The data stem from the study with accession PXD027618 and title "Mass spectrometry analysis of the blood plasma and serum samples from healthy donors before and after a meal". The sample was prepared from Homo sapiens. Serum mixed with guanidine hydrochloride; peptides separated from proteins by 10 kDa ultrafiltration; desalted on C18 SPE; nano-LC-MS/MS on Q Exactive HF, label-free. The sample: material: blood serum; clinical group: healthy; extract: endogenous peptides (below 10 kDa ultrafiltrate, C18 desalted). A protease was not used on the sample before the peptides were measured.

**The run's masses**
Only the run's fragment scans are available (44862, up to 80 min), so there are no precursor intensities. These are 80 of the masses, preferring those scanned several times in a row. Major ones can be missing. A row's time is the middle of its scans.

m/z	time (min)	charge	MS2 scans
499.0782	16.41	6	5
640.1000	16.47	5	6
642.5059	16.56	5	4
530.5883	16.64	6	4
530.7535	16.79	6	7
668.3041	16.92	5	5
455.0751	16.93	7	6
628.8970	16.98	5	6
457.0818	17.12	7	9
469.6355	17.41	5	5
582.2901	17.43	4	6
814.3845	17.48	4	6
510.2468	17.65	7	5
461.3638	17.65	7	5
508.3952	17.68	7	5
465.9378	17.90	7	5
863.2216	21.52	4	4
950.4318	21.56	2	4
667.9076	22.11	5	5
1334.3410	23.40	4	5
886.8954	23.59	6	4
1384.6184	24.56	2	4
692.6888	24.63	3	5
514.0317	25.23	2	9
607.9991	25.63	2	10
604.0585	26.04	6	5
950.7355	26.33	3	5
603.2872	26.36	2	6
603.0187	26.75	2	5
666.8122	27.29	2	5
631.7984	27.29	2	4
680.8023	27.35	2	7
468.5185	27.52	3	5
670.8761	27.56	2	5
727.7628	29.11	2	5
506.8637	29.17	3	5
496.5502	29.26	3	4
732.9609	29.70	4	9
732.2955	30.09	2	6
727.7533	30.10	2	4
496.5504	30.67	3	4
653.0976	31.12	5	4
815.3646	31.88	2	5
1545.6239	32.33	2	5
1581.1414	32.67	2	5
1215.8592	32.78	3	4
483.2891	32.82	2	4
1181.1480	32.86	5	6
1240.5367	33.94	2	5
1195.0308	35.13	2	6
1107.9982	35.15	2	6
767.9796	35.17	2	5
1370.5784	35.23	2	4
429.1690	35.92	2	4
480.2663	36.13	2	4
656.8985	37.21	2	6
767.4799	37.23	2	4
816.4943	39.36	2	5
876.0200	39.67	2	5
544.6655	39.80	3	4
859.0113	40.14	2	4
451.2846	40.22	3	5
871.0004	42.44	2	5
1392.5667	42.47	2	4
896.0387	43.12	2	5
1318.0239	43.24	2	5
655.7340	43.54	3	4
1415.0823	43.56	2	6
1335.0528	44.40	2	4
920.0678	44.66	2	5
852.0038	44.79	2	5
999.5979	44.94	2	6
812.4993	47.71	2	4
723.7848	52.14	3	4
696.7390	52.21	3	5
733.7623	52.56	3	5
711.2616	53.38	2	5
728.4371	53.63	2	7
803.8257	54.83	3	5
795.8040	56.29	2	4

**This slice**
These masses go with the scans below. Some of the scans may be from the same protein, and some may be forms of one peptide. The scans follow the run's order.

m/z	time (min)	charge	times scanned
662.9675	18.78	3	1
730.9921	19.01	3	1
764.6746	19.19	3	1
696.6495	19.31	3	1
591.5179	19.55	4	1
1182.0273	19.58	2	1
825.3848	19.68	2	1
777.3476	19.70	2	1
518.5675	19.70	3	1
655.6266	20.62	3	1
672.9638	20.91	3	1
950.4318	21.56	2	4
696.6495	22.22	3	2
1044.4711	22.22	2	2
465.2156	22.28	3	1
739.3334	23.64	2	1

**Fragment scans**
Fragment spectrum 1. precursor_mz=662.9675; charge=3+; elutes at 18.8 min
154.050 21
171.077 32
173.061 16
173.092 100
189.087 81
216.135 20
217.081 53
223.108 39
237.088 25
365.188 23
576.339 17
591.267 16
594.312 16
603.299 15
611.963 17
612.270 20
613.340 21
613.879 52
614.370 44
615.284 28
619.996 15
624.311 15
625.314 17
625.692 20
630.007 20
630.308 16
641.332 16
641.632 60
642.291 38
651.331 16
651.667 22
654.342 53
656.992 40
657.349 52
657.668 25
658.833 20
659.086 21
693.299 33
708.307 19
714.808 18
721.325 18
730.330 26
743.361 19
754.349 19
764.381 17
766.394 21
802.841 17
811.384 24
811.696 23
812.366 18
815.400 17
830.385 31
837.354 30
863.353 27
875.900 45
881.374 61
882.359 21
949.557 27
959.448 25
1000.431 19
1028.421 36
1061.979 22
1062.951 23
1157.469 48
Proposed sequence: SYNRGDSTFESKSYKM(ox)A
Certainty: very strong
Protein: Fibrinogen alpha chain (FGA, P02671)
Assignments: 173.092: y2-CH4SO; 881.374: b8; 641.632: prec-CH4SO+++; 1157.469: b10; 875.900: b15++; 223.108: a2; 693.299: b6; 615.284: y5; 863.353: b8-H2O; 730.330: b13++; 237.088: y2; 959.448: y8; 365.188: y3; 743.361: y6; 721.325: b13-H2O++; 802.841: b14-H2O++

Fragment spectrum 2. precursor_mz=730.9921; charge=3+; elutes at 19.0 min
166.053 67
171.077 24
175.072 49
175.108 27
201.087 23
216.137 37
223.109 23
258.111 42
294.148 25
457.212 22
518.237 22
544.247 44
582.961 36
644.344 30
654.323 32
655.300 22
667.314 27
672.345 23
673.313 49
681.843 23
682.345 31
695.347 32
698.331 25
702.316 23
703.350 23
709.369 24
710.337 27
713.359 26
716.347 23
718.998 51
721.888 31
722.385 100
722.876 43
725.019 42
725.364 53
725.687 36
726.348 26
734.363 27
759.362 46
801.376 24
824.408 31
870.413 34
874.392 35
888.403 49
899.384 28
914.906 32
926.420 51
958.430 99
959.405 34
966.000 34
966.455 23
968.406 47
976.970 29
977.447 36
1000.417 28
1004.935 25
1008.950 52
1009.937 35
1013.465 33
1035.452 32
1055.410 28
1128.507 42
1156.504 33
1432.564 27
Proposed sequence: SSTSYNRGDSTFESKSYKM(ox)
Certainty: very strong
Protein: Fibrinogen alpha chain (FGA, P02671)
Assignments: 958.430: y16++; 166.053: y1; 1008.950: y17++; 888.403: y7; 175.072: b2; 968.406: b9; 759.362: y6; 544.247: y4; 258.111: b3-H2O; 870.413: y7-H2O; 1013.465: b18++; 1156.504: b11; 914.906: y15++; 654.323: y5-H2O; 294.148: y2; 1004.935: b18-NH3++; 672.345: y5; 518.237: y8++; 457.212: y3; 655.300: y5-NH3

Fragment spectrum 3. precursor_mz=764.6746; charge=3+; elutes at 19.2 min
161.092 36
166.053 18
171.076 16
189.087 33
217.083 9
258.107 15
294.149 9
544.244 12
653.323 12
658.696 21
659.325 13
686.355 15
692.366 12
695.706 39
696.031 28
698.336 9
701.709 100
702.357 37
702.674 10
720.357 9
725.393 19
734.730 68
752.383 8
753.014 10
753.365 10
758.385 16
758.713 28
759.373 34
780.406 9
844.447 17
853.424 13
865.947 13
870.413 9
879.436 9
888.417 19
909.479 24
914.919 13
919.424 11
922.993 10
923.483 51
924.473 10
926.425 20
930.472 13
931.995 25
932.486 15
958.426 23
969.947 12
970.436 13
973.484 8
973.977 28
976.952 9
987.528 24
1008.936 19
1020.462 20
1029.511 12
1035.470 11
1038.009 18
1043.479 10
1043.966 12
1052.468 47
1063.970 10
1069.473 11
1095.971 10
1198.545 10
Compared with scan 2, the neutral mass is about 101.05 Da heavier. Recurring here: that scan's y1, y2, y4, y6, y7, y15++, y16++ and y17++. Shifted by that mass, divided by the ion's charge: that scan's b9 to 1069.473 (b10 here), b18++ to 1063.970 (b19++ here).
Proposed sequence: TSSTSYNRGDSTFESKSYKM(ox)
Certainty: very strong
Protein: Fibrinogen alpha chain (FGA, P02671)
Assignments: 1052.468: y18++; 161.092: a2; 759.373: y6; 189.087: b2; 958.426: y16++; 1020.462: y18-CH4SO++; 926.425: y16-CH4SO++; 888.417: y7; 1008.936: y17++; 166.053: y1; 171.076: b2-H2O; 258.107: b3-H2O; 914.919: y15++; 544.244: y4; 1043.966: y18-NH3++; 1069.473: b10; 1035.470: y8; 1095.971: y19++; 1063.970: b19++; 1043.479: y18-H2O++; 294.149: y2; 976.952: y17-CH4SO++; 870.413: y7-H2O

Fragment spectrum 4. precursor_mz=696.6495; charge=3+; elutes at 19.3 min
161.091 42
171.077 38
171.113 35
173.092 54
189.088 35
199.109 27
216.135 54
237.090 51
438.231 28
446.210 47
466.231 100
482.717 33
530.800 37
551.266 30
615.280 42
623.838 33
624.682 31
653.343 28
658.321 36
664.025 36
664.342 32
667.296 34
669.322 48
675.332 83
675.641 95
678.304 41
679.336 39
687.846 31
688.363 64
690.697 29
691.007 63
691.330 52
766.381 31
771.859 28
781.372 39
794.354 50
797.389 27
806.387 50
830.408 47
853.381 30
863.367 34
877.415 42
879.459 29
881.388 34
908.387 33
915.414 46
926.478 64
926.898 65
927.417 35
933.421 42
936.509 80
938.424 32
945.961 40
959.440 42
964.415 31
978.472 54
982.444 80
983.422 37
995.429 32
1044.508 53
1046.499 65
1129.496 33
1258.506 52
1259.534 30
Relative to scan 1, the neutral mass is about 101.05 Da heavier. Recurring here: scan 1's y2, y5 and y8. Moved by the same mass: scan 1's b6 to 794.354 (b7 here).
Proposed sequence: TSYNRGDSTFESKSYKM(ox)A
Certainty: strong
Protein: Fibrinogen alpha chain (FGA, P02671)
Assignments: 466.231: int SKSY; 173.092: y2-CH4SO; 237.090: y2; 794.354: b7; 830.408: y7; 959.440: y8; 615.280: y5; 161.091: a2; 171.077: b2-H2O; 189.088: b2; 881.388: b8; 863.367: b8-H2O; 1129.496: b10; 482.717: b9-H2O++; 964.415: b9-H2O; 853.381: b15-H2O++; 771.859: b14-H2O++

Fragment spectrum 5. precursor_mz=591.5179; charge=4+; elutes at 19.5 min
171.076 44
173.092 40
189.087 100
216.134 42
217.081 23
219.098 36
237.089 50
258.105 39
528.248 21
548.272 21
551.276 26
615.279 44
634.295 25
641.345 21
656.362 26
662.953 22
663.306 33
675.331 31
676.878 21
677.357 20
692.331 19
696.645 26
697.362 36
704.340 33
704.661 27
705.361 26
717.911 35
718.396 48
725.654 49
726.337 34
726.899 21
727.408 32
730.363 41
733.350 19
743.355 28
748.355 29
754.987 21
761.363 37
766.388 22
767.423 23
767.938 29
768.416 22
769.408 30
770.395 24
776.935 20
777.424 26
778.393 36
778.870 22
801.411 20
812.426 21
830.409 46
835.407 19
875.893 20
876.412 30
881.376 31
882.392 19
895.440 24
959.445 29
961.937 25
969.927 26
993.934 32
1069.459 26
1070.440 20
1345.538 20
Relative to scan 3, the neutral mass is about 71.04 Da heavier. The peaks in common include that scan's b2 and b10. Shifted by that mass, divided by the ion's charge: scan 3's y1 to 237.089 (y2 here), y4 to 615.279 (y5 here), y6 to 830.409 (y7 here), y7 to 959.445 (y8 here), y16++ to 993.934 (y17++ here).
Proposed sequence: TSSTSYNRGDSTFESKSYKM(ox)A
Certainty: strong
Protein: Fibrinogen alpha chain (FGA, P02671)
Assignments: 189.087: b2; 237.089: y2; 725.654: y19+++; 830.409: y7; 171.076: b2-H2O; 615.279: y5; 173.092: y2-CH4SO; 258.105: b3-H2O; 726.337: y6-NH3; 993.934: y17++; 959.445: y8; 696.645: y18+++; 1069.459: b10; 528.248: y4

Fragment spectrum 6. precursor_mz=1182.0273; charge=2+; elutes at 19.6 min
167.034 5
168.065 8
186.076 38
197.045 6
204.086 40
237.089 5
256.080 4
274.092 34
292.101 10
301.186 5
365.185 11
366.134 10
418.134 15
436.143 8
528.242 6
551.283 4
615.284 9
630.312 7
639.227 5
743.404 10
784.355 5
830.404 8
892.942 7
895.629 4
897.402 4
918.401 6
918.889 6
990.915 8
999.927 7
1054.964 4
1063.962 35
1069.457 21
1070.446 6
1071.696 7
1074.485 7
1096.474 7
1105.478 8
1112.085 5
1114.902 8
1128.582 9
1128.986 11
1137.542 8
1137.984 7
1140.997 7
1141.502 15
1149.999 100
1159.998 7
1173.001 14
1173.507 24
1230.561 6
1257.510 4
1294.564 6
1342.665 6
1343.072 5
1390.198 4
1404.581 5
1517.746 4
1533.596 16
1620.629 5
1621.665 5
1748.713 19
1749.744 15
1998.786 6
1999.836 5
Same neutral mass as scan 5, at another charge and at about the same time. The peaks in common include scan 5's b10, y2, y4, y5 and y7.
Proposed sequence: TSSTSYNRGDSTFESKSYKM(ox)A
Certainty: strong
Protein: Fibrinogen alpha chain (FGA, P02671)
Assignments: 1063.962: b19++; 1173.507: prec-NH3++; 1069.457: b10; 1173.001: prec-H2O++; 365.185: y3; 1128.986: b20-NH3++; 615.284: y5; 990.915: b18-H2O++; 830.404: y7; 999.927: b18++; 918.401: b17++; 528.242: y4; 1404.581: b13; 237.089: y2; 301.186: y3-CH4SO; 1054.964: b19-H2O++; 897.402: b8; 1257.510: b12; 551.283: y5-CH4SO

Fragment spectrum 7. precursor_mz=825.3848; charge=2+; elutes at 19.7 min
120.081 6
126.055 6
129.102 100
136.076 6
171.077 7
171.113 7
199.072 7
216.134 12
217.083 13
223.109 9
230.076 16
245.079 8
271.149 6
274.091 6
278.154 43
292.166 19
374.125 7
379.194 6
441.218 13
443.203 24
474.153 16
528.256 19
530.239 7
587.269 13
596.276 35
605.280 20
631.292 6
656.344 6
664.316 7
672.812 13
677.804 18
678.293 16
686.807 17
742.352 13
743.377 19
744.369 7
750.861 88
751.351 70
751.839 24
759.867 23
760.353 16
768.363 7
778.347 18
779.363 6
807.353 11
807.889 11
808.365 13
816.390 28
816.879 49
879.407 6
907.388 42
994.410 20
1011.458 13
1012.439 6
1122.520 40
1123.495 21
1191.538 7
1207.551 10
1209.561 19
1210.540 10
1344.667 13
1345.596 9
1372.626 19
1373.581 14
Proposed sequence: NRGDSTFESKSYKM
Certainty: very strong
Protein: Fibrinogen alpha chain (FGA, P02671)
Assignments: 750.861: b13++; 816.879: prec-NH3++; 278.154: y2; 907.388: b8; 1122.520: b10; 596.276: b11-H2O++; 816.390: prec-H2O++; 443.203: b4; 605.280: b11++; 994.410: b9; 1372.626: b12; 528.256: y4; 292.166: int YK; 1209.561: b11; 743.377: y6; 778.347: b7; 677.804: b12-H2O++; 686.807: b12++; 678.293: b12-NH3++; 742.352: b13-NH3++; 217.083: int ES; 441.218: y3; 216.134: int SK; 1207.551: y10; 1191.538: b11-H2O; 199.072: int ES-H2O; 530.239: b5; 768.363: y13++; 120.081: imm F; 656.344: y5; 271.149: b2; 136.076: imm Y; 631.292: b6

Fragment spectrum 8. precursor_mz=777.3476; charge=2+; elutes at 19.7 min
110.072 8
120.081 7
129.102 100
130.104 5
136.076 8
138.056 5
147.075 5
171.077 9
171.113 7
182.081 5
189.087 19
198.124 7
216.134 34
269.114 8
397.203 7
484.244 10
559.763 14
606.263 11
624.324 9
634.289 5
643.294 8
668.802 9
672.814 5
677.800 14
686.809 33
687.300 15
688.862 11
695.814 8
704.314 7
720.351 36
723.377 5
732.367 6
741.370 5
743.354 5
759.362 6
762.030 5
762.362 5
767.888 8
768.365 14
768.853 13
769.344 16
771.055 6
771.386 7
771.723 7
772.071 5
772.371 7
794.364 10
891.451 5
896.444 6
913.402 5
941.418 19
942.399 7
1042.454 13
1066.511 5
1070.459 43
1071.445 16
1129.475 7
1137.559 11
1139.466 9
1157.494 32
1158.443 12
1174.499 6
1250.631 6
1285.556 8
Proposed sequence: YNRGDSTFESKSY
Certainty: very strong
Protein: Fibrinogen alpha chain (FGA, P02671)
Assignments: 1070.459: b9; 686.809: b12++; 1157.494: b10; 941.418: b8; 687.300: y12-NH3++; 677.800: b12-H2O++; 1042.454: a9; 606.263: b5; 484.244: y4; 1139.466: b10-H2O; 695.814: y12++; 1285.556: b11; 269.114: y2; 643.294: b11++; 136.076: imm Y; 397.203: y3; 120.081: imm F; 634.289: b11-H2O++; 182.081: y1

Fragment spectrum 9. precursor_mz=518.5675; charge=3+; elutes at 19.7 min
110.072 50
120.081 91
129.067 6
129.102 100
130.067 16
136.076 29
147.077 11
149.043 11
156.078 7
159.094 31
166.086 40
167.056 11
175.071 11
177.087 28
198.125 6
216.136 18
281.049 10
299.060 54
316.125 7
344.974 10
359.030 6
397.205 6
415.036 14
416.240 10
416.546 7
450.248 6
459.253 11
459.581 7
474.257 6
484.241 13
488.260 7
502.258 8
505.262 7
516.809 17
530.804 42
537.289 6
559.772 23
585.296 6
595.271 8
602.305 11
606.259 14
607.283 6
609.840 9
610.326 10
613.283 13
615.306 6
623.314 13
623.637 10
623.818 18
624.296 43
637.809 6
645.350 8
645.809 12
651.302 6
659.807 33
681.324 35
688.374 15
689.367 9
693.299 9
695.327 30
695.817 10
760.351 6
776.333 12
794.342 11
The same neutral mass as scan 8, in a different charge state and at about the same time. The peaks in common include scan 8's b5, y3, y4 and y12++.
Proposed sequence: YNRGDSTFESKSY
Certainty: very strong
Protein: Fibrinogen alpha chain (FGA, P02671)
Assignments: 120.081: imm F; 136.076: imm Y; 606.259: b5; 484.241: y4; 613.283: y5; 776.333: b7-H2O; 794.342: b7; 695.817: y12++; 693.299: b6; 595.271: y5-H2O; 760.351: y6; 397.205: y3

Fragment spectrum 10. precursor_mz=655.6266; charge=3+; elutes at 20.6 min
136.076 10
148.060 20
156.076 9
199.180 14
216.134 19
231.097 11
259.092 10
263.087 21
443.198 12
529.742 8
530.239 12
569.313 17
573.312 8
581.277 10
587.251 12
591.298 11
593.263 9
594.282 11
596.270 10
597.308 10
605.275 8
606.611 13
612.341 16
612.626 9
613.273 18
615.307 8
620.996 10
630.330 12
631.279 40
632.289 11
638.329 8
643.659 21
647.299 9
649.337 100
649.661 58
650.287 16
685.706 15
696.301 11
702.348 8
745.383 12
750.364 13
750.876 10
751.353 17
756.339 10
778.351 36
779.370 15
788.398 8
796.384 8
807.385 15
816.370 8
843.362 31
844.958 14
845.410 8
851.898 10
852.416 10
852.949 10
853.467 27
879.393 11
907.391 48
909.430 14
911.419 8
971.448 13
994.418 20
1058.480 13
Relative to scan 7, this peptide measures about 315.10 Da heavier. Shared peaks include scan 7's b4, b5, b6, b7, b8, b9 and b11++. Shifted by that mass: that scan's y2 to 593.263 (y5 here), y4 to 843.362 (y7 here), y5 to 971.448 (y8 here), y6 to 1058.480 (y9 here).
Proposed sequence: NRGDSTFESKSYKMADE
Certainty: very strong
Protein: Fibrinogen alpha chain (FGA, P02671)
Assignments: 907.391: b8; 631.279: b6; 778.351: b7; 843.362: y7; 263.087: y2; 994.418: b9; 148.060: y1; 613.273: b6-H2O; 971.448: y8; 1058.480: y9; 530.239: b5; 443.198: b4; 879.393: a8; 136.076: imm Y; 851.898: b15++; 596.270: b11-H2O++; 593.263: y5; 156.076: b3-NH3++; 816.370: b14++; 529.742: y9++; 605.275: b11++

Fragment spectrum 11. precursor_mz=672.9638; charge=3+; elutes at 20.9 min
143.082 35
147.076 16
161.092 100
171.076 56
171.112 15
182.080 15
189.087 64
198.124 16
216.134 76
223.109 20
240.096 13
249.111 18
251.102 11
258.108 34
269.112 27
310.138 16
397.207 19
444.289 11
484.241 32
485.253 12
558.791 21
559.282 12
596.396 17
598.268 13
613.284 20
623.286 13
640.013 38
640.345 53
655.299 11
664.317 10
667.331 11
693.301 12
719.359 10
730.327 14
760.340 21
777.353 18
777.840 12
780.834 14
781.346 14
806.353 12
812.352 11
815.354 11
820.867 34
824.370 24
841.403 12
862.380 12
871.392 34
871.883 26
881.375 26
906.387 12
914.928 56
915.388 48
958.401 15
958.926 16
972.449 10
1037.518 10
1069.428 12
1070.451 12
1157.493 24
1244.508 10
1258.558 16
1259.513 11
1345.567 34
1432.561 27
Compared with scan 9, the neutral mass is about 463.19 Da heavier. Recurring here: scan 9's y3, y4, y5 and y6.
Proposed sequence: TSSTSYNRGDSTFESKSY
Certainty: very strong
Protein: Fibrinogen alpha chain (FGA, P02671)
Assignments: 161.092: a2; 189.087: b2; 171.076: b2-H2O; 820.867: y14++; 258.108: b3-H2O; 871.392: y15++; 484.241: y4; 269.112: y2; 760.340: y6; 613.284: y5; 397.207: y3; 777.353: y13++; 1258.558: y11-H2O; 182.080: y1; 958.401: y17++; 906.387: y16-NH3++; 862.380: y15-H2O++; 812.352: y14-NH3++; 251.102: y2-H2O

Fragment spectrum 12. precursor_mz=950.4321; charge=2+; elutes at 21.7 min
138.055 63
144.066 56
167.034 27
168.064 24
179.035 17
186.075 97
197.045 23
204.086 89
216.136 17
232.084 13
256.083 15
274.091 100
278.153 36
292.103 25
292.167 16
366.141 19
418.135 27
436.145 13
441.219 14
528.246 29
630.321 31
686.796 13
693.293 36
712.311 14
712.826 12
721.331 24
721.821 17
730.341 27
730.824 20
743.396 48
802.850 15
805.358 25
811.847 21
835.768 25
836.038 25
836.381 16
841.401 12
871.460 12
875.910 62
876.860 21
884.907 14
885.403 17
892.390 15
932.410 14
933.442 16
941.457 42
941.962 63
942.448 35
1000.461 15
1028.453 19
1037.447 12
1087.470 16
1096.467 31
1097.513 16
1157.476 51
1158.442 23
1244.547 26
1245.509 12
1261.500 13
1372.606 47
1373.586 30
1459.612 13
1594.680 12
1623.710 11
Relative to scan 7, the neutral mass is about 250.09 Da heavier. Recurring here: scan 7's y2, y3 and y4. Shifted by that mass, divided by the ion's charge: scan 7's b4 to 693.293 (b6 here), b7 to 1028.453 (b9 here), b8 to 1157.476 (b10 here), b10 to 1372.606 (b12 here), b12++ to 811.847 (b14++ here).
Proposed sequence: SYNRGDSTFESKSYKM
Certainty: strong
Protein: Fibrinogen alpha chain (FGA, P02671)
Assignments: 875.910: b15++; 1157.476: b10; 1372.606: b12; 278.153: y2; 693.293: b6; 528.246: y4; 721.331: b13-H2O++; 811.847: b14++; 1028.453: b9; 721.821: b13-NH3++; 802.850: b14-H2O++; 441.219: y3; 686.796: b12++

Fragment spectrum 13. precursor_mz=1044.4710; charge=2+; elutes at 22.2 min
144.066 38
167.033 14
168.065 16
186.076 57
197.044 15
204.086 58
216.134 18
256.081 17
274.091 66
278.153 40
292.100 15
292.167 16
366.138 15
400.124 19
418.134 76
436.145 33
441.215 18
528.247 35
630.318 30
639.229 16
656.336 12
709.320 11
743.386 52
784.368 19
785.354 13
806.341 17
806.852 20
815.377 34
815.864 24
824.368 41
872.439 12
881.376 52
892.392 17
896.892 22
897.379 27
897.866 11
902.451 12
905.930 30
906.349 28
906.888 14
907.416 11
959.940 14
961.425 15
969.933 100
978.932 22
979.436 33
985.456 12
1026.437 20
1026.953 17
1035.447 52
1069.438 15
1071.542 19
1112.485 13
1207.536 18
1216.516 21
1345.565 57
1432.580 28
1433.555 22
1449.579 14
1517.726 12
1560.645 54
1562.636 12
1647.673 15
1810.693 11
Relative to scan 12, this peptide measures about 188.08 Da heavier. The peaks in common include scan 12's y2, y3 and y4. Moved by the same mass, divided by the ion's charge: that scan's b6 to 881.376 (b8 here), b9 to 1216.516 (b11 here), b10 to 1345.565 (b12 here), b15++ to 969.933 (b17++ here).
Proposed sequence: STSYNRGDSTFESKSYKM
Certainty: very strong
Protein: Fibrinogen alpha chain (FGA, P02671)
Assignments: 969.933: b17++; 1345.565: b12; 1035.447: prec-H2O++; 743.386: y6; 881.376: b8; 824.368: b15++; 278.153: y2; 528.247: y4; 815.377: b15-H2O++; 1432.580: b13; 897.379: b16-NH3++; 815.864: b15-NH3++; 896.892: b16-H2O++; 1216.516: b11; 441.215: y3; 961.425: b17-NH3++; 1069.438: b10; 1517.726: y13-H2O; 656.336: y5; 709.320: b6

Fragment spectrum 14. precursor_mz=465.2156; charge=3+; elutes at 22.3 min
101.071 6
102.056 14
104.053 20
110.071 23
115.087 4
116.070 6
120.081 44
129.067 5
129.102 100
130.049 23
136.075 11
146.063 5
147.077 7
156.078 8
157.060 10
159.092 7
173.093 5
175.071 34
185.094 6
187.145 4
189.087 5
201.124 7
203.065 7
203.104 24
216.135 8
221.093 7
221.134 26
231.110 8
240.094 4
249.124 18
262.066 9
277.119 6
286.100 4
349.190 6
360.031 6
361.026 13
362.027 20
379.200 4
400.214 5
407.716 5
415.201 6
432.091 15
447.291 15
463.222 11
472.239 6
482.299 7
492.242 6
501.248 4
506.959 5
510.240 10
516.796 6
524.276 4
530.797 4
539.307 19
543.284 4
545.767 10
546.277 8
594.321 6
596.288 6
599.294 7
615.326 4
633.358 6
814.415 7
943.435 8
Proposed sequence: DSTFESKSYKMA
Certainty: very strong
Protein: Fibrinogen alpha chain (FGA, P02671)
Assignments: 120.081: imm F; 175.071: a2; 104.053: imm M; 102.056: imm E; 136.075: imm Y; 463.222: y8-H2O++; 545.767: y9++; 510.240: int SYKM; 203.065: b2; 599.294: y5; 221.093: y2; 814.415: y7; 596.288: y10++; 472.239: y8++; 349.190: y3; 407.716: y7++; 286.100: b3-H2O; 379.200: int KSY

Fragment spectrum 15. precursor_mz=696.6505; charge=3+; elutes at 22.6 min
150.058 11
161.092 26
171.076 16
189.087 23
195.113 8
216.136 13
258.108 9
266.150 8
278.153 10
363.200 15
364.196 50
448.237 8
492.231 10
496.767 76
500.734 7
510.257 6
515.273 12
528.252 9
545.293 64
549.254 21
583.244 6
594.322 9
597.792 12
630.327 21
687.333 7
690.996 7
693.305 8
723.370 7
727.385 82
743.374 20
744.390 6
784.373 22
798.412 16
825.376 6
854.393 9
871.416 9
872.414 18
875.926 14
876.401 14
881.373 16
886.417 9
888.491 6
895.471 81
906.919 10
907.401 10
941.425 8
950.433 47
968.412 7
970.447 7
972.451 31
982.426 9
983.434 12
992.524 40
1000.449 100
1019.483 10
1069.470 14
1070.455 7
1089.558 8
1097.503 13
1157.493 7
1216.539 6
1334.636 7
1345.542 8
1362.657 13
Same neutral mass as scan 13, in a different charge state and at about the same time. Shared peaks include scan 13's b8, b11, b12, y2, y4 and y6.
Proposed sequence: STSYNRGDSTFESKSYKM
Certainty: very strong
Protein: Fibrinogen alpha chain (FGA, P02671)
Assignments: 950.433: y16++; 161.092: a2; 189.087: b2; 743.374: y6; 872.414: y7; 881.373: b8; 171.076: b2-H2O; 1069.470: b10; 150.058: y1; 906.919: y15++; 278.153: y2; 1019.483: y8; 258.108: b3-H2O; 528.252: y4; 854.393: y7-H2O; 1345.542: b12; 941.425: y16-H2O++; 968.412: b9; 825.376: y14++; 1216.539: b11
Further peaks fit a co-eluting peptide: NPFRPGDSEPPPAPGAQRAQ, 3+, precursor 697.01. Ions: 515.273: b4; 630.327: y6; 727.385: y7; 784.373: b7; 895.471: y9; 992.524: y10; 1000.449: b9; 1097.503: b10

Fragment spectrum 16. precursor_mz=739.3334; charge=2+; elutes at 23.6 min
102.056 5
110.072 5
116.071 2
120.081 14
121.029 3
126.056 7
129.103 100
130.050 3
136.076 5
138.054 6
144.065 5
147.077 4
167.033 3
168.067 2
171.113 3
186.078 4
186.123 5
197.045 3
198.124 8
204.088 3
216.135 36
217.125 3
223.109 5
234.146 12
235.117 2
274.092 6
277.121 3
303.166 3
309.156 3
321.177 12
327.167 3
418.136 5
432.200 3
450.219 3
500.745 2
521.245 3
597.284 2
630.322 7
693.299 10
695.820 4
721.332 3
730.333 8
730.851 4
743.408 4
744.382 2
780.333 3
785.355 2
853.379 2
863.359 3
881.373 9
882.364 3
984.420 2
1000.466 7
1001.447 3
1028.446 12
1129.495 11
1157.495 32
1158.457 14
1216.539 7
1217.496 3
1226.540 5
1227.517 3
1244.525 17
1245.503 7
Relative to scan 12, this peptide measures about 422.20 Da lighter. Recurring here: that scan's b6, b9 and b10.
Proposed sequence: SYNRGDSTFESKS
Certainty: very strong
Protein: Fibrinogen alpha chain (FGA, P02671)
Assignments: 216.135: y2-H2O; 1157.495: b10; 1244.525: b11; 120.081: imm F; 1028.446: b9; 234.146: y2; 321.177: y3; 1129.495: a10; 693.299: b6; 881.373: b8; 730.333: prec-H2O++; 223.109: a2; 102.056: imm E; 136.076: imm Y; 695.820: y12++; 863.359: b8-H2O; 303.166: y3-H2O; 450.219: y4; 780.333: b7; 521.245: b4; 432.200: y4-H2O; 277.121: int FE; 785.355: y7; 597.284: y5; 853.379: a8

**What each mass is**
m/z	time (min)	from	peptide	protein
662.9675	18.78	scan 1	SYNRGDSTFESKSYKM(ox)A	FGA
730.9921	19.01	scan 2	SSTSYNRGDSTFESKSYKM(ox)	FGA
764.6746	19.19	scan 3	TSSTSYNRGDSTFESKSYKM(ox)	FGA
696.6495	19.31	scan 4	TSYNRGDSTFESKSYKM(ox)A	FGA
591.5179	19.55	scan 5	TSSTSYNRGDSTFESKSYKM(ox)A	FGA
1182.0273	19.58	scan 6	TSSTSYNRGDSTFESKSYKM(ox)A	FGA
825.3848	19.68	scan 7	NRGDSTFESKSYKM	FGA
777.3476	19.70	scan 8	YNRGDSTFESKSY	FGA
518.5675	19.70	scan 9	YNRGDSTFESKSY	FGA
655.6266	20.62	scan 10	NRGDSTFESKSYKMADE	FGA
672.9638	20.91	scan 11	TSSTSYNRGDSTFESKSY	FGA
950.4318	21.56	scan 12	SYNRGDSTFESKSYKM	FGA
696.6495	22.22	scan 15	STSYNRGDSTFESKSYKM	FGA
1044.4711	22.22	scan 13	STSYNRGDSTFESKSYKM	FGA
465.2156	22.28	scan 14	DSTFESKSYKMA	FGA
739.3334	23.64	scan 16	SYNRGDSTFESKS	FGA

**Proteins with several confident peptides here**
- Scans 1, 2, 3, 4, 5, 6, 7, 8, 9, 10, 11, 12, 13, 14, 15 and 16: 13 peptides of Fibrinogen alpha chain (FGA, P02671). These scans cover residues 584-606 of its 866 residues.